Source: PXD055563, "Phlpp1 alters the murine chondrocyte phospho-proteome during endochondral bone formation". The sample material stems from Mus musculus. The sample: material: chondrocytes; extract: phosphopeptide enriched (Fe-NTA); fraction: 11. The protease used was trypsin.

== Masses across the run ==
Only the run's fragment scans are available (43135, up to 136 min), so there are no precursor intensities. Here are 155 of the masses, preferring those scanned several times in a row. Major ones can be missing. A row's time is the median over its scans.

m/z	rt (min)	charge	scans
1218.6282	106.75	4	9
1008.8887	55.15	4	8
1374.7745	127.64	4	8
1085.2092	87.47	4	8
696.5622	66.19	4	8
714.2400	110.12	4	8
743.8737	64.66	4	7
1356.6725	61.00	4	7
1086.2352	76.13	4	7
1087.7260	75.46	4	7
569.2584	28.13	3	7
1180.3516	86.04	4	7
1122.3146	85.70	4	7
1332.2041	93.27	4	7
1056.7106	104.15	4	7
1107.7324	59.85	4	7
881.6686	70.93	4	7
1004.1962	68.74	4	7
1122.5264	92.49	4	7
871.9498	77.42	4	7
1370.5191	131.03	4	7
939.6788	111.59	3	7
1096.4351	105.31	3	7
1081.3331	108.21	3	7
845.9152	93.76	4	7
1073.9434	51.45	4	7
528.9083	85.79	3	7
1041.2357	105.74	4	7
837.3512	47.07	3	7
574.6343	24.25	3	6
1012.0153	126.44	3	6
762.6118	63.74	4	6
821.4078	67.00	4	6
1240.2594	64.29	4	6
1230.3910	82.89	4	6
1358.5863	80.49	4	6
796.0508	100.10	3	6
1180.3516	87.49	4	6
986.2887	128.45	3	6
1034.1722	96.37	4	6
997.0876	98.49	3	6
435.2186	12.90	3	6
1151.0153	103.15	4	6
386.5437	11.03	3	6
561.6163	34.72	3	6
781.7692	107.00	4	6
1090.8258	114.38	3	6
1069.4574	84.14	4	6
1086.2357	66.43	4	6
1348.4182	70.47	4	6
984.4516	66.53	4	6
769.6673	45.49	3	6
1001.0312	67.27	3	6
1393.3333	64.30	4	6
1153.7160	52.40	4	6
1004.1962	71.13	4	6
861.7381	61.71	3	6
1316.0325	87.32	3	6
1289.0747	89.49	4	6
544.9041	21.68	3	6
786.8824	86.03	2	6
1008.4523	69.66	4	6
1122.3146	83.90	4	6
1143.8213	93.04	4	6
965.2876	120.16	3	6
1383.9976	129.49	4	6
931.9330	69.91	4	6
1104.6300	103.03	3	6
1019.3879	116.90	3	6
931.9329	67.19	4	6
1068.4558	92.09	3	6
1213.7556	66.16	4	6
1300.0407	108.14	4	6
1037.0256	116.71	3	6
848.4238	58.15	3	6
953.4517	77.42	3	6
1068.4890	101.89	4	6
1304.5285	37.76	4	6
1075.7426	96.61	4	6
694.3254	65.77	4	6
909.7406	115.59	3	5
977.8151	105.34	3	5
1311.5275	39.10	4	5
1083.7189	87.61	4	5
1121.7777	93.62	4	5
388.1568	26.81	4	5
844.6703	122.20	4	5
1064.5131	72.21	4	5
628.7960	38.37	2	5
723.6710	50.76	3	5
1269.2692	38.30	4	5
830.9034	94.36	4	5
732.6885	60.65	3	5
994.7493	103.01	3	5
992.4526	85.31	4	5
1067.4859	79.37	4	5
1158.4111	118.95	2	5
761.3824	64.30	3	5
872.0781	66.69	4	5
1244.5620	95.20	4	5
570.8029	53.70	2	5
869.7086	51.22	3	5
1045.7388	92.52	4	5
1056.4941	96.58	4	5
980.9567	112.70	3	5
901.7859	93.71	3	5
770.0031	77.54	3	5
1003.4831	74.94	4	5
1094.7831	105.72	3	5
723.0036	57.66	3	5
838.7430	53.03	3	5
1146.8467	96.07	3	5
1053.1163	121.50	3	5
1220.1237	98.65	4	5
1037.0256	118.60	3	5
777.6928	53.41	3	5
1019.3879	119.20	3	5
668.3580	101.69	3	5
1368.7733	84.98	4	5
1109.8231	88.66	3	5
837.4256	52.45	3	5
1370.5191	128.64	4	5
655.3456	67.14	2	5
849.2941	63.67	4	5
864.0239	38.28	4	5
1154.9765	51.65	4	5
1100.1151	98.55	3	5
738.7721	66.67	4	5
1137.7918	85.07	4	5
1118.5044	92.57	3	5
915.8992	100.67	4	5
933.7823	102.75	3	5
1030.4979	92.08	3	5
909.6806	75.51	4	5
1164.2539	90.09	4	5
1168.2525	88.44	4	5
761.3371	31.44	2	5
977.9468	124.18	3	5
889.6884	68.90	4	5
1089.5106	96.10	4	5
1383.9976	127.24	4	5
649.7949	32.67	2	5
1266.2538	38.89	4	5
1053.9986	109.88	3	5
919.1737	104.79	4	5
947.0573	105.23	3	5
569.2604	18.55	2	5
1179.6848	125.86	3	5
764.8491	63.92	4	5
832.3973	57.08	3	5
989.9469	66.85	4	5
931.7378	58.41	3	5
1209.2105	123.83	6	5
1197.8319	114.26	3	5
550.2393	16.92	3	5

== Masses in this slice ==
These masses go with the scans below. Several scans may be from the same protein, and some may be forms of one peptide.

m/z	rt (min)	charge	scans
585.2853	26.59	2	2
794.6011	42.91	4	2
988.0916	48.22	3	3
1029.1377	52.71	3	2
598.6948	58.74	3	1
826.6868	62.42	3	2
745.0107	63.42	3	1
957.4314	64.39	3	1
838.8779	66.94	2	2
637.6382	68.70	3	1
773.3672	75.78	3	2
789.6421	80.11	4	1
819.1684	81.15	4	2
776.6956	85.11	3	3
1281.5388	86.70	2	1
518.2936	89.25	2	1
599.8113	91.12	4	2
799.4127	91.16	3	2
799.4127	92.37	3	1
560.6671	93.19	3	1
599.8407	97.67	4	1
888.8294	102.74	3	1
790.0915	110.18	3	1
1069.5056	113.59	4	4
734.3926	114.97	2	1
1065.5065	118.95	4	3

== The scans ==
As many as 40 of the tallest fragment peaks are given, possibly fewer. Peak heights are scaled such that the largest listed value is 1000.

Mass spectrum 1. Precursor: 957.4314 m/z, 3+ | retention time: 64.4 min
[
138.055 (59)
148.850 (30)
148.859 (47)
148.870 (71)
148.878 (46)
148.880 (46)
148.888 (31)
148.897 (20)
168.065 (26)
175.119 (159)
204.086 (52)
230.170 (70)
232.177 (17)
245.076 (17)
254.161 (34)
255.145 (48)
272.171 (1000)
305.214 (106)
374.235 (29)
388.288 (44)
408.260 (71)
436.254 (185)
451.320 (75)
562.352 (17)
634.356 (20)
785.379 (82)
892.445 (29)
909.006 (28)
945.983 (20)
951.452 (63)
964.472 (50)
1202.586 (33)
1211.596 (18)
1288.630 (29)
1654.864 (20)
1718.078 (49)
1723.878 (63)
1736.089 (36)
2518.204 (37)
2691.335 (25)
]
Candidate: [TMTpro]-MPTQSDEEK[TMTpro]S[Phospho]PS[Phospho]PTAEDPR
Confidence: 90%
From: Metastasis-associated protein MTA3 (Mta3, Q924K8)
Assigned peaks:
- 175.119: y1
- 245.076: int(DE)
- 254.161: y2-H2O
- 255.145: y2-NH3
- 272.171: y2
- 305.214: tag ion
- 408.260: a1
- 436.254: b1
- 562.352: int(EK[TMTpro])
- 634.356: b3
- 785.379: y7
- 951.452: y9-H3PO4
- 964.472: b6
- 1654.864: b9
- 1723.878: b10-H3PO4

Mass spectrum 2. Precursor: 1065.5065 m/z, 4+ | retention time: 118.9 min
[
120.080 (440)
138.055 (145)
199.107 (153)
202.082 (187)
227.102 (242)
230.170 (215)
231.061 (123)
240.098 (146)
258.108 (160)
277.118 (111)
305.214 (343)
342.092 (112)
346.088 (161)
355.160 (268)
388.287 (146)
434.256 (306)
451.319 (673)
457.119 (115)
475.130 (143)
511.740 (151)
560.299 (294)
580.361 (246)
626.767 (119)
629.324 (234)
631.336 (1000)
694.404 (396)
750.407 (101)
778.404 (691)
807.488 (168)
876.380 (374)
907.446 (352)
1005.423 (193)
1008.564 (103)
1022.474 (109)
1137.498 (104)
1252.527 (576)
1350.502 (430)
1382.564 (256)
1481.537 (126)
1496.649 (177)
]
Candidate: [TMTpro]-EGS[Phospho]AFEDDDMLVSTSASNLLLEPEQSTSNLNEK[TMTpro]
Confidence: 90%
From: Double-strand-break repair protein rad21 homolog (Rad21, Q61550)
Assigned peaks:
- 120.080: Imm-F
- 199.107: int(EP-CO)
- 202.082: int(SN)
- 227.102: int(EP)
- 231.061: int(DD)
- 240.098: int(EQ-H2O)
- 258.108: int(EQ)
- 277.118: int(FE)
- 305.214: tag ion
- 346.088: int(DDD)
- 355.160: int(PEQ)
- 434.256: b1
- 451.319: y1
- 475.130: int(EDDD)
- 560.299: b3-H3PO4
- 580.361: y2
- 631.336: b4-H3PO4
- 694.404: y3
- 778.404: b5-H3PO4
- 807.488: y4
- 876.380: b5
- 907.446: b6-H3PO4
- 1005.423: b6
- 1008.564: y6
- 1022.474: b7-H3PO4
- 1137.498: b8-H3PO4
- 1252.527: b9-H3PO4
- 1350.502: b9
- 1481.537: b10
- 1496.649: b11-H3PO4

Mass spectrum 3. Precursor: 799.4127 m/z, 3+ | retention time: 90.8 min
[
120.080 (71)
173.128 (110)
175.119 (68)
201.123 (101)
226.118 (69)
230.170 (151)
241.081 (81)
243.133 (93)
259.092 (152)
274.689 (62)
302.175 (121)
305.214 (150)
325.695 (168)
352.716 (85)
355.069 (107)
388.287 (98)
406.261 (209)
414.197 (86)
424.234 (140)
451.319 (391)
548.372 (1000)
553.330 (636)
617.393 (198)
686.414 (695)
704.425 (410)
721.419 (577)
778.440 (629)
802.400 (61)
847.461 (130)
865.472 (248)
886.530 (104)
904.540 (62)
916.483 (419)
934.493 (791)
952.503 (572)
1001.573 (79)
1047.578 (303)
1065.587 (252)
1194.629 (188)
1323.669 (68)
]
Candidate: [TMTpro]-TFPAGSSLEEASLSS[Phospho]PK[TMTpro]
Confidence: 95%
From: HEAT repeat-containing protein 6 (Heatr6, Q6P1G0)
Assigned peaks:
- 120.080: Imm-F
- 173.128: int(SL-CO)
- 201.123: int(SL)
- 226.118: int(PAG)
- 241.081: int(EE-H2O)
- 243.133: int(LE)
- 259.092: int(EE)
- 274.689: y2++
- 305.214: tag ion
- 352.716: y4-H3PO4++
- 406.261: b1
- 451.319: y1
- 548.372: y2
- 553.330: b2
- 617.393: y3-H3PO4
- 704.425: y4-H3PO4
- 721.419: b4
- 778.440: b5
- 802.400: y4
- 847.461: b6-H2O
- 865.472: b6
- 904.540: y6-H3PO4
- 934.493: b7-H2O
- 952.503: b7
- 1047.578: b8-H2O
- 1065.587: b8
- 1194.629: b9
- 1323.669: b10

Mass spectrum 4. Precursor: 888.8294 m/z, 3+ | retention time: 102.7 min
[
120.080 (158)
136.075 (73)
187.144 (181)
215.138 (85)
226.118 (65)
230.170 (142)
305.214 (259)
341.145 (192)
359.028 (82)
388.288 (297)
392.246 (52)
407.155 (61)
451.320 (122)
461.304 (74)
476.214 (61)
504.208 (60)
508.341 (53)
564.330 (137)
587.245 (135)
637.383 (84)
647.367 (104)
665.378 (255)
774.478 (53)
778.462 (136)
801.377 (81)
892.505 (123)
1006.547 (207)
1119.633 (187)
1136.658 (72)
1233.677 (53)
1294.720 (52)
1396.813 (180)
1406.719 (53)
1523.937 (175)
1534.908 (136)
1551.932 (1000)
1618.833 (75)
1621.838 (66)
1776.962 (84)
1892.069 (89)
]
Candidate: [TMTpro]-STATINNIK[TMTpro]PGADYTITLY
Confidence: 99%
From: Fibronectin (Fn1, P11276)
Assigned peaks:
- 136.075: Imm-Y
- 187.144: int(TI-CO)
- 215.138: int(TI)
- 226.118: int(PGA)
- 305.214: tag ion
- 341.145: int(PGAD)
- 392.246: b1
- 407.155: int(GADY)
- 504.208: int(PGADY)
- 564.330: b3
- 637.383: a4
- 647.367: b4-H2O
- 665.378: b4
- 774.478: int(NNIK[TMTpro])
- 778.462: b5
- 892.505: b6
- 1006.547: b7
- 1119.633: b8
- 1233.677: b18-NH3++
- 1523.937: a9
- 1534.908: b9-NH3
- 1551.932: b9
- 1892.069: b13

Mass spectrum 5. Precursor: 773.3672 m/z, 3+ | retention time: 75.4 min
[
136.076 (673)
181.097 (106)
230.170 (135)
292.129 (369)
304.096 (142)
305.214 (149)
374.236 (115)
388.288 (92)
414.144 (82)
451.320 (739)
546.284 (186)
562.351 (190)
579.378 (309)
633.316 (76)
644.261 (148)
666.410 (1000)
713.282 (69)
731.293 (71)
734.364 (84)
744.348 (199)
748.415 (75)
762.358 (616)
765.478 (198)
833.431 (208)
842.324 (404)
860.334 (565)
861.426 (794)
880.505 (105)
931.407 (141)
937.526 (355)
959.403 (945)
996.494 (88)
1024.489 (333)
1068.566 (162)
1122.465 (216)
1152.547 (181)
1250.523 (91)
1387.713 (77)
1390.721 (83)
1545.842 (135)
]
Candidate: [TMTpro]-S[Phospho]GDSEVYQMGDVSQK[TMTpro]
Confidence: 99%
From: Single-stranded DNA-binding protein (Ssbp1, Q8R2K3)
Assigned peaks:
- 136.076: Imm-Y
- 292.129: int(YQ)
- 304.096: int(MGD)
- 305.214: tag ion
- 374.236: y4-H2O++
- 451.320: y1
- 546.284: b3-H3PO4
- 562.351: y2-NH3
- 579.378: y2
- 633.316: b4-H3PO4
- 644.261: b3
- 666.410: y3
- 713.282: b4-H2O
- 731.293: b4
- 762.358: b5-H3PO4
- 765.478: y4
- 842.324: b5-H2O
- 860.334: b5
- 861.426: b6-H3PO4
- 880.505: y5
- 931.407: a6
- 937.526: y6
- 959.403: b6
- 1024.489: b7-H3PO4
- 1068.566: y7
- 1122.465: b7
- 1152.547: b8-H3PO4
- 1250.523: b8

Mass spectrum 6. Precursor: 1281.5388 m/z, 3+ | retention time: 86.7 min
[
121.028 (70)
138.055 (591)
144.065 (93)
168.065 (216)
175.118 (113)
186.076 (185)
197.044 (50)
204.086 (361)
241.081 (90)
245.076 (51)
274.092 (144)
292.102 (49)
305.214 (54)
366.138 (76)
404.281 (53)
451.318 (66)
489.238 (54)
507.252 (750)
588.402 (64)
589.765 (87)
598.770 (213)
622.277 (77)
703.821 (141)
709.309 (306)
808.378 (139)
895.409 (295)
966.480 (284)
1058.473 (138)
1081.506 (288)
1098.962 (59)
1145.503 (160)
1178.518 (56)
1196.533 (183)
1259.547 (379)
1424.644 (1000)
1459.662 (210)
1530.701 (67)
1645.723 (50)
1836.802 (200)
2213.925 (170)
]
Candidate: [TMTpro]-RSSSEDDDLDVES[Phospho]DFDDASINSYSVSDGSTSR with an M+1 precursor
Confidence: 99%
From: Chromodomain-helicase-DNA-binding protein 4 (Chd4, Q6PDQ2)
Assigned peaks:
- 175.118: y1
- 245.076: int(ED)
- 305.214: tag ion
- 489.238: y5-H2O
- 507.252: y5
- 589.765: b8-H2O++
- 598.770: b8++
- 622.277: y6
- 703.821: b10-H2O++
- 709.309: y7
- 808.378: y8
- 895.409: y9
- 966.480: b6
- 1058.473: y10
- 1081.506: b7
- 1145.503: y11
- 1178.518: b8-H2O
- 1196.533: b8
- 1259.547: y12
- 1424.644: b10
- 1459.662: y14
- 1530.701: y15
- 1645.723: y16
- 1836.802: b14-H3PO4
- 2213.925: b17-H3PO4

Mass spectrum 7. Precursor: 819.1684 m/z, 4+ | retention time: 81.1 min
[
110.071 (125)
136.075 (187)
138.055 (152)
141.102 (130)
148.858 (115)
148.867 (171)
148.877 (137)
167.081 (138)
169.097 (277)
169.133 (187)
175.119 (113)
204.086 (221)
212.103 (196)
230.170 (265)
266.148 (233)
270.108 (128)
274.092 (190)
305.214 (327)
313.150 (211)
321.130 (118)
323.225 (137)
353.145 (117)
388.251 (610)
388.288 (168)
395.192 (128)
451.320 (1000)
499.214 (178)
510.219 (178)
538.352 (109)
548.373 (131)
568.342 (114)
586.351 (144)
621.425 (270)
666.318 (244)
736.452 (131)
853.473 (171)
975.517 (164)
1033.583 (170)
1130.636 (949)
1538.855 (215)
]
Candidate: [TMTpro]-T[Phospho]PTPSTPGDTQPNTPAPVPPAEDGIK[TMTpro]
Confidence: 60%
Close rivals: none of these 40%
From: Chromodomain-helicase-DNA-binding protein 4 (Chd4, Q6PDQ2), if the peptide is right
Assigned peaks:
- 266.148: int(PAP)
- 270.108: int(PGD)
- 305.214: tag ion
- 313.150: int(PNT)
- 395.192: int(PPAE)
- 451.320: y1
- 499.214: int(PGDTQ)
- 510.219: int(PPAED)
- 586.351: b3-H3PO4
- 621.425: y3
- 666.318: b3-H2O
- 736.452: y4
- 1033.583: y7
- 1130.636: y8

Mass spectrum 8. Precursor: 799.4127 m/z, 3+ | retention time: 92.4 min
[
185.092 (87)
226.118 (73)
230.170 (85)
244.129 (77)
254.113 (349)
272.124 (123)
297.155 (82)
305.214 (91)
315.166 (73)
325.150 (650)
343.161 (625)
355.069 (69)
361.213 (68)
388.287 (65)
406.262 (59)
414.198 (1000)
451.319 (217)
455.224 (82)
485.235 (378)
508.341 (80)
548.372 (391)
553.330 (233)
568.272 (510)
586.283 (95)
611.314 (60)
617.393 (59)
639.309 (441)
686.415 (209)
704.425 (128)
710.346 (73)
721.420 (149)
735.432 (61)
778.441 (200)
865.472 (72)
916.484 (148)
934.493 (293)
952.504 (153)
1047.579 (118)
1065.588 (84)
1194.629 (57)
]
The same precursor as scan 3, but 2 min later. Shared peaks include that scan's b4, b5, b6, b7, b8, b9, y1 and y2.
Candidate: [TMTpro]-TFPAGSSLEEASLSS[Phospho]PK[TMTpro]
Confidence: 90%
Close rivals: [TMTpro]-TFPAGSSLEEASLS[Phospho]SPK[TMTpro] 5%
From: HEAT repeat-containing protein 6 (Heatr6, Q6P1G0)
Assigned peaks (top candidate):
- 226.118: int(PAG)
- 305.214: tag ion
- 406.262: b1
- 451.319: y1
- 548.372: y2
- 553.330: b2
- 617.393: y3-H3PO4
- 704.425: y4-H3PO4
- 721.420: b4
- 778.441: b5
- 865.472: b6
- 934.493: b7-H2O
- 952.504: b7
- 1047.579: b8-H2O
- 1065.588: b8
- 1194.629: b9

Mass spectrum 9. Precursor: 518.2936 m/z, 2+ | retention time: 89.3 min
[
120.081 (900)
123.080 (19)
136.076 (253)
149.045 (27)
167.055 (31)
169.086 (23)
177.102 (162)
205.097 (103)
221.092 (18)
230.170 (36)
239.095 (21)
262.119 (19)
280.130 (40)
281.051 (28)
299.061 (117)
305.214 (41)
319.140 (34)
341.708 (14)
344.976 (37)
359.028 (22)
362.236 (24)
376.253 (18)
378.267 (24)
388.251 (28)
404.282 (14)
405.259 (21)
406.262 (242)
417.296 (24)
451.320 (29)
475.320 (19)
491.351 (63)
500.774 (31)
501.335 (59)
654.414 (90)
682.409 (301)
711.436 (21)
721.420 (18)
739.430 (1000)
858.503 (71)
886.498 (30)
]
Candidate: no confident match

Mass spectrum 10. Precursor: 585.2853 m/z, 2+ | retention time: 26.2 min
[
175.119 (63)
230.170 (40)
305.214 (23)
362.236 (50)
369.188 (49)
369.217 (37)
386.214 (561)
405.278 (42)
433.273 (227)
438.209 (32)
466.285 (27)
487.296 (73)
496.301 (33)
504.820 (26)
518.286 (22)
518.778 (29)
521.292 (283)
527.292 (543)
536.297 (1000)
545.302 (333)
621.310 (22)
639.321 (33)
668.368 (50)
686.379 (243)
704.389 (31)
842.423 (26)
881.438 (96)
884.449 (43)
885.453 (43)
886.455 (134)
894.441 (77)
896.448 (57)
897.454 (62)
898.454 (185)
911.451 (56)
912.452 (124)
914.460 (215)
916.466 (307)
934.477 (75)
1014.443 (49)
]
Candidate: [TMTpro]-GAPSS[Phospho]PGGR
Confidence: 85%
Close rivals: [TMTpro]-GAPS[Phospho]SPGGR 15%
From: Coiled-coil domain-containing protein 117 (Ccdc117, Q6PB51)
Assigned peaks (top candidate):
- 175.119: y1
- 305.214: tag ion
- 362.236: b1
- 369.188: y4-NH3
- 386.214: y4
- 405.278: a2
- 433.273: b2
- 536.297: p-H3PO4++
- 639.321: y7-H3PO4
- 686.379: b5-H3PO4

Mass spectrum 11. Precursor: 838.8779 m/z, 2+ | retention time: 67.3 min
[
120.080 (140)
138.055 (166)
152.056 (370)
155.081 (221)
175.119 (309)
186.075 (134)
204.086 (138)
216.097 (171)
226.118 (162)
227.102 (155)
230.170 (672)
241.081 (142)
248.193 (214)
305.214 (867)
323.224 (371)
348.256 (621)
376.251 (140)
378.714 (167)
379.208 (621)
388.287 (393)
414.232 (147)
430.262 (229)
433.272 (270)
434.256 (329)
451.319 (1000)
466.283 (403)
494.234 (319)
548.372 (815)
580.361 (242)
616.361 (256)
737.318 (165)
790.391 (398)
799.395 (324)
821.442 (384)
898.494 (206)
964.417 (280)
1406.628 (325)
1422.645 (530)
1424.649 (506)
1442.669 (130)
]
Candidate: [TMTpro]-ELS[Phospho]PEQDDGFR
Confidence: 99%
From: HEAT repeat-containing protein 6 (Heatr6, Q6P1G0)
Assigned peaks:
- 120.080: Imm-F
- 175.119: y1
- 305.214: tag ion
- 379.208: y3
- 434.256: b1
- 494.234: y4
- 616.361: b3-H3PO4
- 737.318: y6

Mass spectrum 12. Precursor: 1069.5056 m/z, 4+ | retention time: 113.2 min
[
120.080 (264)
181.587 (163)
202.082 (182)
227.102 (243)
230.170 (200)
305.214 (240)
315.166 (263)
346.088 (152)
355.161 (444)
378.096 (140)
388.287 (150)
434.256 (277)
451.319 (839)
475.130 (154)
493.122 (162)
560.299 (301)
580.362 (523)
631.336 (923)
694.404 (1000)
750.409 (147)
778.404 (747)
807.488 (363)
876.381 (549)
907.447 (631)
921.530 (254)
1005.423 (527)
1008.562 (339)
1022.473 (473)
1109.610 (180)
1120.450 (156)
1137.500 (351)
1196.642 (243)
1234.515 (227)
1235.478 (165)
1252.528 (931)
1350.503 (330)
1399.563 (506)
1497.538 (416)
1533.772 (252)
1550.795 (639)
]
Compared with scan 2, this peptide measures about 16.00 Da heavier. Shared peaks include scan 2's b5, b6, b9, y1, y2, y3, y4 and y6. Shifted by that mass: that scan's b10 to 1497.538.
Candidate: [TMTpro]-EGS[Phospho]AFEDDDM[Oxidation]LVSTSASNLLLEPEQSTSNLNEK[TMTpro]
Confidence: 99%
From: Double-strand-break repair protein rad21 homolog (Rad21, Q61550)
Assigned peaks:
- 120.080: Imm-F
- 202.082: int(SN)
- 227.102: int(EP)
- 305.214: tag ion
- 315.166: int(SNL)
- 346.088: int(DDD)
- 355.161: int(PEQ)
- 378.096: int(DDM[Oxidation])
- 434.256: b1
- 451.319: y1
- 475.130: int(EDDD)
- 493.122: int(DDDM[Oxidation])
- 560.299: b3-H3PO4
- 580.362: y2
- 631.336: b4-H3PO4
- 694.404: y3
- 778.404: b5-H3PO4
- 807.488: y4
- 876.381: b5
- 907.447: b6-H3PO4
- 921.530: y5
- 1005.423: b6
- 1008.562: y6
- 1022.473: b7-H3PO4
- 1109.610: y7
- 1120.450: b7
- 1137.500: b8-H3PO4
- 1196.642: y8
- 1235.478: b8
- 1252.528: b9-H3PO4
- 1350.503: b9
- 1399.563: b10-H3PO4
- 1497.538: b10
- 1533.772: y11-NH3
- 1550.795: y11

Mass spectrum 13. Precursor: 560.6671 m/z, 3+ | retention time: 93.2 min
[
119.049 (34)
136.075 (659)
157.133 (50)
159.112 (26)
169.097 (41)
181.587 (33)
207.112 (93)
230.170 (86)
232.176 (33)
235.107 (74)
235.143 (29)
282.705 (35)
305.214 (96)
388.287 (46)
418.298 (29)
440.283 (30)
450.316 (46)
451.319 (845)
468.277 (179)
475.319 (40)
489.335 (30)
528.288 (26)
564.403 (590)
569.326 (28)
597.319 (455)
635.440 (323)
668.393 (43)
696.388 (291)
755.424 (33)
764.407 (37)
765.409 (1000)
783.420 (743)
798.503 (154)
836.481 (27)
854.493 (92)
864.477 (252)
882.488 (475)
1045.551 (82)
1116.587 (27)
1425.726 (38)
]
Candidate: [TMTpro]-YEVSVYALK[TMTpro]
Confidence: 99%
From: Fibronectin (Fn1, P11276)
Assigned peaks:
- 136.075: Imm-Y
- 207.112: int(YA-CO)
- 235.107: int(YA)
- 282.705: y2++
- 305.214: tag ion
- 440.283: a1
- 451.319: y1
- 468.277: b1
- 564.403: y2
- 569.326: a2
- 597.319: b2
- 635.440: y3
- 668.393: a3
- 696.388: b3
- 755.424: a4
- 765.409: b4-H2O
- 783.420: b4
- 798.503: y4
- 854.493: a5
- 864.477: b5-H2O
- 882.488: b5
- 1045.551: b6
- 1116.587: b7

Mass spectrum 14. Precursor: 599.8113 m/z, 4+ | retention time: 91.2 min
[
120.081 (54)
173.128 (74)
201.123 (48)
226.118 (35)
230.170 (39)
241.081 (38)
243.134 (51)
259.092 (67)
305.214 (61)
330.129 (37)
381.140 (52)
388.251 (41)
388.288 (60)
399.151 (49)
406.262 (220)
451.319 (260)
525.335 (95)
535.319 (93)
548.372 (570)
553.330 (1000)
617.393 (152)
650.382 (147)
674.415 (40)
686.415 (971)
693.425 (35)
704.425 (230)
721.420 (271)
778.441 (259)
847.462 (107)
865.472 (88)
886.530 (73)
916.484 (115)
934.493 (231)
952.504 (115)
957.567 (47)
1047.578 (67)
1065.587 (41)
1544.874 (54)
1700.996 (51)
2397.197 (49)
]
The same neutral mass as scan 3, at another charge and at about the same time. The peaks in common include that scan's b2, b4, b5, b6, b7, b8, y1 and y2.
Candidate: [TMTpro]-TFPAGSSLEEASLSS[Phospho]PK[TMTpro]
Confidence: 95%
From: HEAT repeat-containing protein 6 (Heatr6, Q6P1G0)
Assigned peaks:
- 120.081: Imm-F
- 173.128: int(SL-CO)
- 201.123: int(SL)
- 226.118: int(PAG)
- 241.081: int(EE-H2O)
- 243.134: int(LE)
- 259.092: int(EE)
- 305.214: tag ion
- 330.129: int(EEA)
- 406.262: b1
- 451.319: y1
- 525.335: a2
- 535.319: b2-H2O
- 548.372: y2
- 553.330: b2
- 617.393: y3-H3PO4
- 650.382: b3
- 693.425: a4
- 704.425: y4-H3PO4
- 721.420: b4
- 778.441: b5
- 847.462: b6-H2O
- 865.472: b6
- 934.493: b7-H2O
- 952.504: b7
- 1047.578: b8-H2O
- 1065.587: b8

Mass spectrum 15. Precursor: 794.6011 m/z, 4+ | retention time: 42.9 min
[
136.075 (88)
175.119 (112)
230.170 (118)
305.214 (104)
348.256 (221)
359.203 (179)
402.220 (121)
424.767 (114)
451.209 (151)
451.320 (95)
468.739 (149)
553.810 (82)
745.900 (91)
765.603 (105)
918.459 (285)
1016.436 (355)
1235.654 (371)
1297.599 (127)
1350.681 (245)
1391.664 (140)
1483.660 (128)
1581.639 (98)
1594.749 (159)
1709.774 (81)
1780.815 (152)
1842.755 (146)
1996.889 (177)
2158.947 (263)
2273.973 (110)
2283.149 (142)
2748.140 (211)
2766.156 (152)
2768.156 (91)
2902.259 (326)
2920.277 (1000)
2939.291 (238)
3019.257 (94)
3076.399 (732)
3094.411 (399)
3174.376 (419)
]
Candidate: [TMTpro]-GRS[Phospho]TDDYSEADEDDEEEGK[TMTpro]PSR
Confidence: 70%
Close rivals: [TMTpro]-GRST[Phospho]DDYSEADEDDEEEGK[TMTpro]PSR 30%
From: Remodeling and spacing factor 1 (Rsf1, E9PWW9)
Assigned peaks (top candidate):
- 136.075: Imm-Y
- 175.119: y1
- 305.214: tag ion
- 359.203: y3
- 402.220: b5-H3PO4++
- 424.767: y5++
- 451.209: b5++
- 553.810: y7++
- 918.459: b6-H3PO4
- 1016.436: b6
- 1235.654: y8
- 1297.599: b9-H3PO4
- 1350.681: y9
- 1483.660: b11-H3PO4
- 1581.639: b11
- 1594.749: y11
- 1709.774: y12
- 1780.815: y13
- 1842.755: b14-H3PO4
- 1996.889: y15

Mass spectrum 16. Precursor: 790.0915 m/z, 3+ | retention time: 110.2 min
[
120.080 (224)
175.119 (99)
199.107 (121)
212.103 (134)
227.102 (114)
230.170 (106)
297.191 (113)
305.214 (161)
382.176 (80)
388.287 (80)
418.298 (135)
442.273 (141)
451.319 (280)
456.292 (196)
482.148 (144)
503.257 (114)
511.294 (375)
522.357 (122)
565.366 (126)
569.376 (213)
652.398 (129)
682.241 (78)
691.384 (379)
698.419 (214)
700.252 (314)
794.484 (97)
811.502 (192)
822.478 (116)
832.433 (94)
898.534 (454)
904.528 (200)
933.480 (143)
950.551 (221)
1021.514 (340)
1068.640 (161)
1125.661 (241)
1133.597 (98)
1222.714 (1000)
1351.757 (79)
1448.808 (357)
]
Candidate: [TMTpro]-HS[Phospho]PTLPEPGGLSLELPLAR
Confidence: 95%
From: RNA-binding protein MEX3D (Mex3d, Q3UE17)
Assigned peaks:
- 175.119: y1
- 199.107: int(PT)
- 212.103: int(PGG)
- 227.102: int(PE)
- 305.214: tag ion
- 442.273: b1
- 456.292: y4
- 511.294: b2-H3PO4
- 569.376: y5
- 698.419: y6
- 811.502: y7
- 822.478: b5-H3PO4
- 898.534: y8
- 1068.640: y10
- 1125.661: y11
- 1222.714: y12
- 1351.757: y13
- 1448.808: y14

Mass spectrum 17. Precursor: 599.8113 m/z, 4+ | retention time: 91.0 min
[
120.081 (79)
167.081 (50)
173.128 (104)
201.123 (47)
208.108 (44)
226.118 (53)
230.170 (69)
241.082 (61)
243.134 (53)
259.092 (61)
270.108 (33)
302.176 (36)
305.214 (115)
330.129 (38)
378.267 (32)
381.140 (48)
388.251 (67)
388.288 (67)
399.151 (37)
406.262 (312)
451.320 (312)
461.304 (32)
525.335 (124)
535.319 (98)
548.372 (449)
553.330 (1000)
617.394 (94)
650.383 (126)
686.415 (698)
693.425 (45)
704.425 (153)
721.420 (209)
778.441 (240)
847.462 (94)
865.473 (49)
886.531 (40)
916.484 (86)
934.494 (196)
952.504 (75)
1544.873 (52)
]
The same precursor as scan 14 and at about the same time. Recurring here: scan 14's b2, b3, b4, b5, b6, b7, y1 and y2.
Candidate: [TMTpro]-TFPAGSSLEEASLSS[Phospho]PK[TMTpro]
Confidence: 90%
Close rivals: [TMTpro]-TFPAGSSLEEASLS[Phospho]SPK[TMTpro] 5%
From: HEAT repeat-containing protein 6 (Heatr6, Q6P1G0)
Assigned peaks (top candidate):
- 120.081: Imm-F
- 173.128: int(SL-CO)
- 201.123: int(SL)
- 226.118: int(PAG)
- 241.082: int(EE-H2O)
- 243.134: int(LE)
- 259.092: int(EE)
- 305.214: tag ion
- 330.129: int(EEA)
- 378.267: a1
- 406.262: b1
- 451.320: y1
- 525.335: a2
- 535.319: b2-H2O
- 548.372: y2
- 553.330: b2
- 617.394: y3-H3PO4
- 650.383: b3
- 693.425: a4
- 704.425: y4-H3PO4
- 721.420: b4
- 778.441: b5
- 847.462: b6-H2O
- 865.473: b6
- 934.494: b7-H2O
- 952.504: b7

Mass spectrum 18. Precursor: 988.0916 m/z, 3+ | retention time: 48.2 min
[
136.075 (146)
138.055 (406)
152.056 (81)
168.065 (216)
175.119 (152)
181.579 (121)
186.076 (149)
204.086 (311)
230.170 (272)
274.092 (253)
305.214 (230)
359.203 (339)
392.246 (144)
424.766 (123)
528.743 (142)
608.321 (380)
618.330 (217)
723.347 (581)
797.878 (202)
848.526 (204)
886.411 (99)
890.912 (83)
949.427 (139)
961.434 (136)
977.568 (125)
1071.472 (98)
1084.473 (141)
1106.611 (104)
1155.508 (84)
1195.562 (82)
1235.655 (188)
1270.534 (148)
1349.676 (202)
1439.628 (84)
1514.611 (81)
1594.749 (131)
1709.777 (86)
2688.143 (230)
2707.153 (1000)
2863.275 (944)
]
Candidate: [TMTpro]-STDDYS[Phospho]EADEDDEEEGK[TMTpro]PSR
Confidence: 99%
From: Remodeling and spacing factor 1 (Rsf1, E9PWW9)
Assigned peaks:
- 136.075: Imm-Y
- 175.119: y1
- 305.214: tag ion
- 359.203: y3
- 392.246: b1
- 424.766: y5++
- 608.321: b3
- 618.330: y8++
- 723.347: b4
- 797.878: y11++
- 848.526: y5
- 886.411: b5
- 890.912: y13++
- 977.568: y6
- 1071.472: y16-H3PO4++
- 1084.473: b7-H3PO4
- 1106.611: y7
- 1155.508: b8-H3PO4
- 1235.655: y8
- 1270.534: b9-H3PO4
- 1514.611: b11-H3PO4
- 1594.749: y11
- 1709.777: y12

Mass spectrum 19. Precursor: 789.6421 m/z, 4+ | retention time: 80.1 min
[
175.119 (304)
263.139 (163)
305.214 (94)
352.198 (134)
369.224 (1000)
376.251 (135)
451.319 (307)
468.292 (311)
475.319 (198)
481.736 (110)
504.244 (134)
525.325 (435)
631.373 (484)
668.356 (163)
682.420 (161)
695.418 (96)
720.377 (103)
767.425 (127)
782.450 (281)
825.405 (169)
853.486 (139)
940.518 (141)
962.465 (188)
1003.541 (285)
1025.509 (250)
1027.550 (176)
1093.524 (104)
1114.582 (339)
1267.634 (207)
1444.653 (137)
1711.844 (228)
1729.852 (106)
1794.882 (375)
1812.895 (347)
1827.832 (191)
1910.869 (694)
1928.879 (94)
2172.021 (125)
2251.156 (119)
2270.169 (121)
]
Candidate: [TMTpro]-AVSS[Phospho]PPTS[Phospho]PRPGSAATISSSASNIVPPR
Confidence: 65%
Close rivals: [TMTpro]-AVS[Phospho]SPPTS[Phospho]PRPGSAATISSSASNIVPPR 15%; [TMTpro]-AVSS[Phospho]PPT[Phospho]SPRPGSAATISSSASNIVPPR 10%
From: Signal recognition particle subunit SRP72 (Srp72, F8VQC1)
Assigned peaks (top candidate):
- 175.119: y1
- 305.214: tag ion
- 352.198: y3-NH3
- 369.224: y3
- 376.251: b1
- 468.292: y4
- 475.319: b2
- 631.373: b4-H3PO4
- 695.418: y6
- 782.450: y7
- 853.486: y8
- 940.518: y9
- 1027.550: y10
- 1093.524: b8-H3PO4
- 1114.582: y11
- 1444.653: b10
- 1729.852: b15-H3PO4
- 1827.832: b15
- 1910.869: b16-H2O
- 1928.879: b16

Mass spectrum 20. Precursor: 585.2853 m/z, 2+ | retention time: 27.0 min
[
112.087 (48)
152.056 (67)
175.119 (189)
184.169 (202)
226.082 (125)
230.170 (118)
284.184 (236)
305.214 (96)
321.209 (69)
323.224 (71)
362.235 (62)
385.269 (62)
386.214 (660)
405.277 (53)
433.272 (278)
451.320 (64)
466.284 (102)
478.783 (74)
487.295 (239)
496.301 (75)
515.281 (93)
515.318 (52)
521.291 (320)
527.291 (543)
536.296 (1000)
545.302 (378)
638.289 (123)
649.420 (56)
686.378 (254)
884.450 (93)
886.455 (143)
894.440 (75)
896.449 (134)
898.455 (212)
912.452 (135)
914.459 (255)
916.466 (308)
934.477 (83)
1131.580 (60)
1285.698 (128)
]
Same precursor as scan 10. Recurring here: that scan's b1, b2, y1 and y4.
Candidate: [TMTpro]-GAPSS[Phospho]PGGR
Confidence: 90%
Close rivals: [TMTpro]-GAPS[Phospho]SPGGR 10%
From: Coiled-coil domain-containing protein 117 (Ccdc117, Q6PB51)
Assigned peaks (top candidate):
- 112.087: Imm-R-NH3
- 175.119: y1
- 305.214: tag ion
- 362.235: b1
- 386.214: y4
- 405.277: a2
- 433.272: b2
- 536.296: p-H3PO4++
- 686.378: b5-H3PO4

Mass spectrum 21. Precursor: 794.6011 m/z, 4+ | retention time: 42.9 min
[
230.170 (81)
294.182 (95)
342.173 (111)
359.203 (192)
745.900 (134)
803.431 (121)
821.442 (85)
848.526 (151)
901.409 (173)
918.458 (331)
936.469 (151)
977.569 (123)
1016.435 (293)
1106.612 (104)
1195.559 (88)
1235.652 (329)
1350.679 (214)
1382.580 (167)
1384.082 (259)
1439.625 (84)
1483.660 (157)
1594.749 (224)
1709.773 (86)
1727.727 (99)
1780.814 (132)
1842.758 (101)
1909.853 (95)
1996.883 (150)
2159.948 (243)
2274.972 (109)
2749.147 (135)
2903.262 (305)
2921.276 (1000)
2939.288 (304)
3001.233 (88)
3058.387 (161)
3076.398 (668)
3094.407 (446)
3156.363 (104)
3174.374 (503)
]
Compared with scan 18, the neutral mass is about 213.12 Da heavier. The peaks in common include that scan's y3, y5, y6, y7, y8, y11 and y12.
Candidate: [TMTpro]-GRS[Phospho]TDDYSEADEDDEEEGK[TMTpro]PSR
Confidence: 95%
From: Remodeling and spacing factor 1 (Rsf1, E9PWW9)
Assigned peaks:
- 294.182: b3-H3PO4++
- 342.173: y3-NH3
- 359.203: y3
- 803.431: b5-H3PO4
- 848.526: y5
- 901.409: b5
- 918.458: b6-H3PO4
- 977.569: y6
- 1016.435: b6
- 1106.612: y7
- 1235.652: y8
- 1350.679: y9
- 1483.660: b11-H3PO4
- 1594.749: y11
- 1709.773: y12
- 1727.727: b13-H3PO4
- 1780.814: y13
- 1842.758: b14-H3PO4
- 1909.853: y14
- 1996.883: y15
- 2159.948: y16
- 2274.972: y17

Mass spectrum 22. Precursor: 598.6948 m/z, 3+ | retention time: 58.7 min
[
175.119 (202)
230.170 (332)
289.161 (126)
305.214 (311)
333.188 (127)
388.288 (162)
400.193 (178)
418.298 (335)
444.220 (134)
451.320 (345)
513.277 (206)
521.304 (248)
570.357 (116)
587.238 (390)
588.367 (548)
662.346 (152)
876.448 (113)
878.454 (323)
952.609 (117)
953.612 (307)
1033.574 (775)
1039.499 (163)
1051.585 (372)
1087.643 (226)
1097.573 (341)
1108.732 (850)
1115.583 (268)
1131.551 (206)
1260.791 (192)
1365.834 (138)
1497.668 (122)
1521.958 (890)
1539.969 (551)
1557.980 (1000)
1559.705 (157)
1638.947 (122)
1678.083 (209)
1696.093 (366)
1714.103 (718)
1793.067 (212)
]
Candidate: [TMTpro]-LST[Phospho]PQK[TMTpro]K[TMTpro]
Confidence: 70%
Close rivals: [TMTpro]-LS[Phospho]TPQK[TMTpro]K[TMTpro] 25%
From: Protein phosphatase 1 regulatory subunit 14B (Ppp1r14b, Q62084)
Assigned peaks (top candidate):
- 305.214: tag ion
- 418.298: b1
- 451.320: y1
- 588.367: b3-H3PO4
- 1108.732: y4

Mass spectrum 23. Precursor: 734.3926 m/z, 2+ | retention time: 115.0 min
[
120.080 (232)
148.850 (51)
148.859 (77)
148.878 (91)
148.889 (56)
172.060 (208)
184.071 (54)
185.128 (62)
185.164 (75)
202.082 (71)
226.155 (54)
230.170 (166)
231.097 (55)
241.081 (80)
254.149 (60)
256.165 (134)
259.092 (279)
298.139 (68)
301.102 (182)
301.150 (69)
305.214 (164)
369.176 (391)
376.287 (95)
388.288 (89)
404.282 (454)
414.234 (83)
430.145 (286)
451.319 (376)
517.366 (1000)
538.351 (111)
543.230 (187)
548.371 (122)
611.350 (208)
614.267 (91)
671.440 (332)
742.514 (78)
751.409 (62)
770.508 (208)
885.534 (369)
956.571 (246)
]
Candidate: [TMTpro]-VLPGVDALS[Phospho]NV
Confidence: 99%
From: Phosphoglycerate kinase 1 (Pgk1, P09411)
Assigned peaks:
- 185.128: int(AL)
- 254.149: int(PGV)
- 301.150: y3-H3PO4
- 305.214: tag ion
- 369.176: int(PGVD)
- 376.287: a1
- 404.282: b1
- 414.234: y4-H3PO4
- 517.366: b2
- 671.440: b4
- 742.514: a5
- 770.508: b5
- 885.534: b6
- 956.571: b7

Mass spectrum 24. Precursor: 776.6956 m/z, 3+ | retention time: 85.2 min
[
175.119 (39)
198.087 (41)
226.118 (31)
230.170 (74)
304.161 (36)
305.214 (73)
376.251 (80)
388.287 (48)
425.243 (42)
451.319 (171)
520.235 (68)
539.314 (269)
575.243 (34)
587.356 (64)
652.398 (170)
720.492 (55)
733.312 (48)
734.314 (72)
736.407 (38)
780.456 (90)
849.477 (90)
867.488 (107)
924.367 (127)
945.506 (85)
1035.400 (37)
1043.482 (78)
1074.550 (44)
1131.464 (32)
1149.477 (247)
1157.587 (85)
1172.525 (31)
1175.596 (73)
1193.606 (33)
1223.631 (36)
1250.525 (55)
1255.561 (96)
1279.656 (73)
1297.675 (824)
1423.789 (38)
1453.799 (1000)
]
Candidate: [TMTpro]-AYLQSITPQGYS[Phospho]DSEER
Confidence: 98%
From: Zinc finger E-box-binding homeobox 2 (Zeb2, Q9R0G7)
Assigned peaks:
- 175.119: y1
- 304.161: y2
- 305.214: tag ion
- 376.251: b1
- 520.235: y4
- 539.314: b2
- 575.243: y10-H3PO4++
- 652.398: b3
- 780.456: b4
- 849.477: b5-H2O
- 867.488: b5
- 924.367: y8-H3PO4
- 1149.477: y10-H3PO4
- 1250.525: y11-H3PO4

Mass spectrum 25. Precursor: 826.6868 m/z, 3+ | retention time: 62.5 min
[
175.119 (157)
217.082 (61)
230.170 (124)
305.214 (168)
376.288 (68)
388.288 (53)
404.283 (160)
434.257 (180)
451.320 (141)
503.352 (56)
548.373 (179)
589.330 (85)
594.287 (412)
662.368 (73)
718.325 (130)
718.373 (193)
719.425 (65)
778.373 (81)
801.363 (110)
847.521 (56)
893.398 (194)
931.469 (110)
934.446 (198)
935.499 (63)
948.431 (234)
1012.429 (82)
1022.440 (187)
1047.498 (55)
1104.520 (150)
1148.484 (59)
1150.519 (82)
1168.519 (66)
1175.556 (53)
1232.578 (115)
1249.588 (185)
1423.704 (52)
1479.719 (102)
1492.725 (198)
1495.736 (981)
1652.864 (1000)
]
Candidate: [TMTpro]-EC[Carbamidomethyl]PSDEC[Carbamidomethyl]GAGVFM[Oxidation]GSHFDR
Confidence: 99%
From: Ubiquitin-ribosomal protein eS31 fusion protein (Rps27a, P62983)
Assigned peaks:
- 175.119: y1
- 305.214: tag ion
- 434.257: b1
- 594.287: b2
- 718.325: y6
- 778.373: b4
- 801.363: y7-CH4SO
- 893.398: b5
- 948.431: y8-CH4SO
- 1012.429: y8
- 1022.440: b6
- 1047.498: y9-CH4SO
- 1104.520: y10-CH4SO
- 1150.519: y10-H2O
- 1168.519: y10
- 1175.556: y11-CH4SO
- 1232.578: y12-CH4SO
Apparently also in the isolation window: [TMTpro]-VVTDTDETELAR [z=2] - b2 503.352, y5 589.330, y6 718.373, b4 719.425, y8 934.446, b6 935.499, y11 1249.588

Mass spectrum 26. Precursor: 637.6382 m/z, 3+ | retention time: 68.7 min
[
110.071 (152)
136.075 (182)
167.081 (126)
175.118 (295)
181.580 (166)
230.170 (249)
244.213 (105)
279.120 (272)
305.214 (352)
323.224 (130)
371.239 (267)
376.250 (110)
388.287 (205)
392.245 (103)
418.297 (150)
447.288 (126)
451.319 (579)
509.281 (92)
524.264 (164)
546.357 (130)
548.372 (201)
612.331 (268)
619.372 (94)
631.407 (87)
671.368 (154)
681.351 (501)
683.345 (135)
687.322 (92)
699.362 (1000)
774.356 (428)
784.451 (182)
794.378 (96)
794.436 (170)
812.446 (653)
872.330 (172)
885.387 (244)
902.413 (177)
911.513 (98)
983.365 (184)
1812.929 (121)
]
Candidate: [TMTpro]-SYGSLVQSSC[Carbamidomethyl]S[Phospho]PVR
Confidence: 90%
Close rivals: [TMTpro]-SYGSLVQSS[Phospho]C[Carbamidomethyl]SPVR 10%
From: LysM and putative peptidoglycan-binding domain-containing protein 1 (Lysmd1, Q9D0E3)
Assigned peaks (top candidate):
- 136.075: Imm-Y
- 175.118: y1
- 305.214: tag ion
- 371.239: y3
- 392.245: b1
- 612.331: b3
- 671.368: a4
- 681.351: b4-H2O
- 687.322: y6-H3PO4
- 699.362: b4
- 774.356: y7-H3PO4
- 784.451: a5
- 794.436: b5-H2O
- 812.446: b5
- 872.330: y7
- 902.413: y8-H3PO4
- 911.513: b6
- 983.365: y8-NH3

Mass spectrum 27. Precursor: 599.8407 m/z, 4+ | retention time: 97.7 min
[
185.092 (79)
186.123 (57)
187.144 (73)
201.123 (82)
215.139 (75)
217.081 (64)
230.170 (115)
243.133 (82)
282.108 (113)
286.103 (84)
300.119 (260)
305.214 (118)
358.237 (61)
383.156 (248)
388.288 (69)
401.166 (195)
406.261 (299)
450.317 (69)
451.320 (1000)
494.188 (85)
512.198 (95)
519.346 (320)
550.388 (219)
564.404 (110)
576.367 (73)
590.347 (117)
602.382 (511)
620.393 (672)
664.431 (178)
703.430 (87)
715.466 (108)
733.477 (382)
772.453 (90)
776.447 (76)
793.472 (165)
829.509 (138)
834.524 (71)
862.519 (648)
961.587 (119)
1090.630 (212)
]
Candidate: [TMTpro]-TITLEVEPSDTIENVK[TMTpro]
Confidence: 99%
From: Ubiquitin-ribosomal protein eS31 fusion protein (Rps27a, P62983) (or a close relative)
Assigned peaks:
- 185.092: int(PS)
- 187.144: int(IT-CO)
- 215.139: int(IT)
- 217.081: int(DT)
- 243.133: int(LE)
- 282.108: int(PSD-H2O)
- 300.119: int(PSD)
- 305.214: tag ion
- 401.166: int(PSDT)
- 406.261: b1
- 451.320: y1
- 519.346: b2
- 550.388: y2
- 602.382: b3-H2O
- 620.393: b3
- 664.431: y3
- 715.466: b4-H2O
- 733.477: b4
- 776.447: y4-NH3
- 793.472: y4
- 834.524: a5
- 862.519: b5
- 961.587: b6
- 1090.630: b7

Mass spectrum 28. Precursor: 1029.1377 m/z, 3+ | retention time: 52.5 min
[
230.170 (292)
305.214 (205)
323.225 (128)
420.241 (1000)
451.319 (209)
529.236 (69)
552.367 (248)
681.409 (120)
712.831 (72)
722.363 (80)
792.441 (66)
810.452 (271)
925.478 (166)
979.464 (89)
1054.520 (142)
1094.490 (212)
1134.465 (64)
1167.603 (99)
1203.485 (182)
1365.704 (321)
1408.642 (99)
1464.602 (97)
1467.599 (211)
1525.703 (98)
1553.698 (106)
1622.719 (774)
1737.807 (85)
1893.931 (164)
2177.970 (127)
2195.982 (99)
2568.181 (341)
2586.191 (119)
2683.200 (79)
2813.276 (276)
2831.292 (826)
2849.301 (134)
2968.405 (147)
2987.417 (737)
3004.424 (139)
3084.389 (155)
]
Candidate: [TMTpro]-N[Deamidated]S[Phospho]SQQEDSSRESPTLEDEETK[TMTpro]
Confidence: 90%
From: Remodeling and spacing factor 1 (Rsf1, E9PWW9)
Assigned peaks:
- 305.214: tag ion
- 420.241: b1
- 451.319: y1
- 552.367: y2
- 681.409: y3
- 792.441: y4-H2O
- 810.452: y4
- 925.478: y5
- 1054.520: y6
- 1167.603: y7
- 1365.704: y9
- 1622.719: b12-H3PO4
- 1893.931: y14-H2O
- 2177.970: b17-H3PO4
- 2568.181: y20-H3PO4

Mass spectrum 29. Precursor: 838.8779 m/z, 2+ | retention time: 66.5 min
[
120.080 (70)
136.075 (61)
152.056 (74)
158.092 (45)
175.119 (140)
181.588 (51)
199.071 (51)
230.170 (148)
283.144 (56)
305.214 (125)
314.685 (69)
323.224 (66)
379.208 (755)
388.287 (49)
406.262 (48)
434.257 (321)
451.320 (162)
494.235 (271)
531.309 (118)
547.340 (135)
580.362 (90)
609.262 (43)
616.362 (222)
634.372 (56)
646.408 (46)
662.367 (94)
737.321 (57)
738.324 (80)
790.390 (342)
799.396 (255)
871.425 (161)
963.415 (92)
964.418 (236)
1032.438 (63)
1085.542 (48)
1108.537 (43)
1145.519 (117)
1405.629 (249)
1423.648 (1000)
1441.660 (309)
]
Same precursor as scan 11. Shared peaks include that scan's b1, y1, y3, y4 and y6.
Candidate: [TMTpro]-ELS[Phospho]PEQDDGFR
Confidence: 99%
From: HEAT repeat-containing protein 6 (Heatr6, Q6P1G0)
Assigned peaks:
- 120.080: Imm-F
- 158.092: y1-NH3
- 175.119: y1
- 305.214: tag ion
- 379.208: y3
- 406.262: a1
- 434.257: b1
- 494.235: y4
- 547.340: b2
- 609.262: y5
- 616.362: b3-H3PO4
- 737.321: y6
- 963.415: y8
- 1032.438: y9-H3PO4
- 1085.542: b7-H3PO4
- 1145.519: y10-H3PO4

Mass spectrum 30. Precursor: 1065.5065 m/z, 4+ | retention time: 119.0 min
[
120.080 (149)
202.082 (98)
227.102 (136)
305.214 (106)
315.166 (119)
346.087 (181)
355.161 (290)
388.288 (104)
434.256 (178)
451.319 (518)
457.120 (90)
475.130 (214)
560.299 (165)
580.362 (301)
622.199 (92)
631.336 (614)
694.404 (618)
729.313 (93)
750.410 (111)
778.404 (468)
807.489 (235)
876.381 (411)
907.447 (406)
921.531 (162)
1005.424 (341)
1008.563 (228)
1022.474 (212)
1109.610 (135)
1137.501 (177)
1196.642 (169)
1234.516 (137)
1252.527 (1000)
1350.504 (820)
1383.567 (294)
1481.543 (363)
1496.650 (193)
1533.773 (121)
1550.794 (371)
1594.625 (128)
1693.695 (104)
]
The same precursor as scan 2 and at about the same time. Recurring here: scan 2's b6, b9, b10, y1, y2, y3, y4 and y6.
Candidate: [TMTpro]-EGS[Phospho]AFEDDDMLVSTSASNLLLEPEQSTSNLNEK[TMTpro]
Confidence: 99%
From: Double-strand-break repair protein rad21 homolog (Rad21, Q61550)
Assigned peaks:
- 120.080: Imm-F
- 202.082: int(SN)
- 227.102: int(EP)
- 305.214: tag ion
- 315.166: int(SNL)
- 346.087: int(DDD)
- 355.161: int(PEQ)
- 434.256: b1
- 451.319: y1
- 475.130: int(EDDD)
- 560.299: b3-H3PO4
- 580.362: y2
- 631.336: b4-H3PO4
- 694.404: y3
- 729.313: b4
- 778.404: b5-H3PO4
- 807.489: y4
- 876.381: b5
- 907.447: b6-H3PO4
- 921.531: y5
- 1005.424: b6
- 1008.563: y6
- 1022.474: b7-H3PO4
- 1109.610: y7
- 1137.501: b8-H3PO4
- 1196.642: y8
- 1252.527: b9-H3PO4
- 1350.504: b9
- 1383.567: b10-H3PO4
- 1481.543: b10
- 1496.650: b11-H3PO4
- 1533.773: y11-NH3
- 1550.794: y11
- 1594.625: b11
- 1693.695: b12

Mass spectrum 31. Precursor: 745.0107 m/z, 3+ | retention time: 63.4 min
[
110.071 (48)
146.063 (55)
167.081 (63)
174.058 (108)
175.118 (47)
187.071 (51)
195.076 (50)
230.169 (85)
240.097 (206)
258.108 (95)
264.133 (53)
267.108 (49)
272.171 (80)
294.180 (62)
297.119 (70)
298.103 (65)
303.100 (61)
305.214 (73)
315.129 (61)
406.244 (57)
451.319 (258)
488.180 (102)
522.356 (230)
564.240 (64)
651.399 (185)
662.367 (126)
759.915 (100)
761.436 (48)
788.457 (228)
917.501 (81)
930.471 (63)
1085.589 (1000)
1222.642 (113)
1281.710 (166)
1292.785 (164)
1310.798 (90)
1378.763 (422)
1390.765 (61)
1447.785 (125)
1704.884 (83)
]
Candidate: [Acetyl]-MEQGEAS[Phospho]PPVPAEHEAK[TMTpro]
Confidence: 99%
From: Rho guanine nucleotide exchange factor 10 (Arhgef10, Q8C033)
Assigned peaks:
- 110.071: Imm-H
- 146.063: a1
- 174.058: b1
- 187.071: int(GE)
- 240.097: int(EQ-H2O)
- 258.108: int(EQ)
- 267.108: int(EH)
- 294.180: int(PPV)
- 297.119: int(EQG-H2O)
- 303.100: b2
- 305.214: tag ion
- 315.129: int(EQG)
- 451.319: y1
- 488.180: b4
- 522.356: y2
- 564.240: int(PAEHE)
- 651.399: y3
- 759.915: y12-H3PO4++
- 788.457: y4
- 917.501: y5
- 1085.589: y7
- 1281.710: y9
- 1378.763: y10
- 1447.785: y11-H3PO4
- 1704.884: y14-H3PO4

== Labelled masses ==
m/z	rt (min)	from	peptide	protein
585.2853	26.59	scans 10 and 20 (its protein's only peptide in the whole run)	[TMTpro]-GAPSS[Phospho]PGGR (site uncertain)	Ccdc117 (rests on one peptide)
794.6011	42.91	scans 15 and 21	[TMTpro]-GRS[Phospho]TDDYSEADEDDEEEGK[TMTpro]PSR	Rsf1
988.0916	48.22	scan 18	[TMTpro]-STDDYS[Phospho]EADEDDEEEGK[TMTpro]PSR	Rsf1
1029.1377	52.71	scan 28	[TMTpro]-N[Deamidated]S[Phospho]SQQEDSSRESPTLEDEETK[TMTpro]	Rsf1
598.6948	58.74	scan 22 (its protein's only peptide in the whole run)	[TMTpro]-LST[Phospho]PQK[TMTpro]K[TMTpro] (site uncertain)	Ppp1r14b (rests on one peptide)
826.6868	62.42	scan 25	[TMTpro]-EC[Carbamidomethyl]PSDEC[Carbamidomethyl]GAGVFM[Oxidation]GSHFDR	Rps27a
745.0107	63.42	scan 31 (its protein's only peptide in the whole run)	[Acetyl]-MEQGEAS[Phospho]PPVPAEHEAK[TMTpro]	Arhgef10 (rests on one peptide)
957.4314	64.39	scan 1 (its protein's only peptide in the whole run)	[TMTpro]-MPTQSDEEK[TMTpro]S[Phospho]PS[Phospho]PTAEDPR	Mta3 (rests on one peptide)
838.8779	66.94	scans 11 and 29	[TMTpro]-ELS[Phospho]PEQDDGFR	Heatr6
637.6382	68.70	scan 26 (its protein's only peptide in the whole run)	[TMTpro]-SYGSLVQSSC[Carbamidomethyl]S[Phospho]PVR (site uncertain)	Lysmd1 (rests on one peptide)
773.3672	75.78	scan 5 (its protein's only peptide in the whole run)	[TMTpro]-S[Phospho]GDSEVYQMGDVSQK[TMTpro]	Ssbp1 (rests on one peptide)
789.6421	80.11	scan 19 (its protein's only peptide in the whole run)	[TMTpro]-AVSS[Phospho]PPTS[Phospho]PRPGSAATISSSASNIVPPR (site uncertain)	Srp72 (rests on one peptide)
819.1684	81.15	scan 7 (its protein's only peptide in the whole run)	[TMTpro]-T[Phospho]PTPSTPGDTQPNTPAPVPPAEDGIK[TMTpro] (uncertain)	Chd4, if the peptide is right (rests on one peptide)
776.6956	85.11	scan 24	[TMTpro]-AYLQSITPQGYS[Phospho]DSEER	Zeb2
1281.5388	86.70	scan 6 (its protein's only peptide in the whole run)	[TMTpro]-RSSSEDDDLDVES[Phospho]DFDDASINSYSVSDGSTSR with an M+1 precursor	Chd4 (rests on one peptide)
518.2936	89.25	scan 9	not assigned	-
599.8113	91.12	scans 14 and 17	[TMTpro]-TFPAGSSLEEASLSS[Phospho]PK[TMTpro]	Heatr6
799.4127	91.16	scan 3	[TMTpro]-TFPAGSSLEEASLSS[Phospho]PK[TMTpro]	Heatr6
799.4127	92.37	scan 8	[TMTpro]-TFPAGSSLEEASLSS[Phospho]PK[TMTpro] (site uncertain)	Heatr6
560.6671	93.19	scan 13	[TMTpro]-YEVSVYALK[TMTpro]	Fn1
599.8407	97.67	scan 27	[TMTpro]-TITLEVEPSDTIENVK[TMTpro]	Rps27a (or a close relative)
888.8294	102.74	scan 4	[TMTpro]-STATINNIK[TMTpro]PGADYTITLY	Fn1
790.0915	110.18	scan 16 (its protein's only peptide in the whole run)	[TMTpro]-HS[Phospho]PTLPEPGGLSLELPLAR	Mex3d (rests on one peptide)
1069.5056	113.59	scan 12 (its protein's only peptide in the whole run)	[TMTpro]-EGS[Phospho]AFEDDDM[Oxidation]LVSTSASNLLLEPEQSTSNLNEK[TMTpro]	Rad21 (rests on one peptide)
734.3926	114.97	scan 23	[TMTpro]-VLPGVDALS[Phospho]NV	Pgk1
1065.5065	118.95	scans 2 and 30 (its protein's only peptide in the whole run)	[TMTpro]-EGS[Phospho]AFEDDDMLVSTSASNLLLEPEQSTSNLNEK[TMTpro]	Rad21 (rests on one peptide)

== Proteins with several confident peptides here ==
- Scans 3, 8, 11, 14, 17 and 29: 2 peptides of HEAT repeat-containing protein 6 (Heatr6, Q6P1G0). These scans cover residues 21-31 and 632-648 of its 1184 residues.
- Scans 4 and 13: 2 peptides of Fibronectin (Fn1, P11276). These scans cover residues 1591-1609 and 1878-1886 of its 2477 residues.
- Scans 15, 18, 21 and 28: 3 peptides of Remodeling and spacing factor 1 (Rsf1, E9PWW9). These scans cover residues 221-241 and 1279-1300 of its 1441 residues.
- Scans 25 and 27: 2 peptides of Ubiquitin-ribosomal protein eS31 fusion protein (Rps27a, P62983). These scans cover residues 12-27 and 120-138 of its 156 residues. 1 of the peptides could also come from a close relative.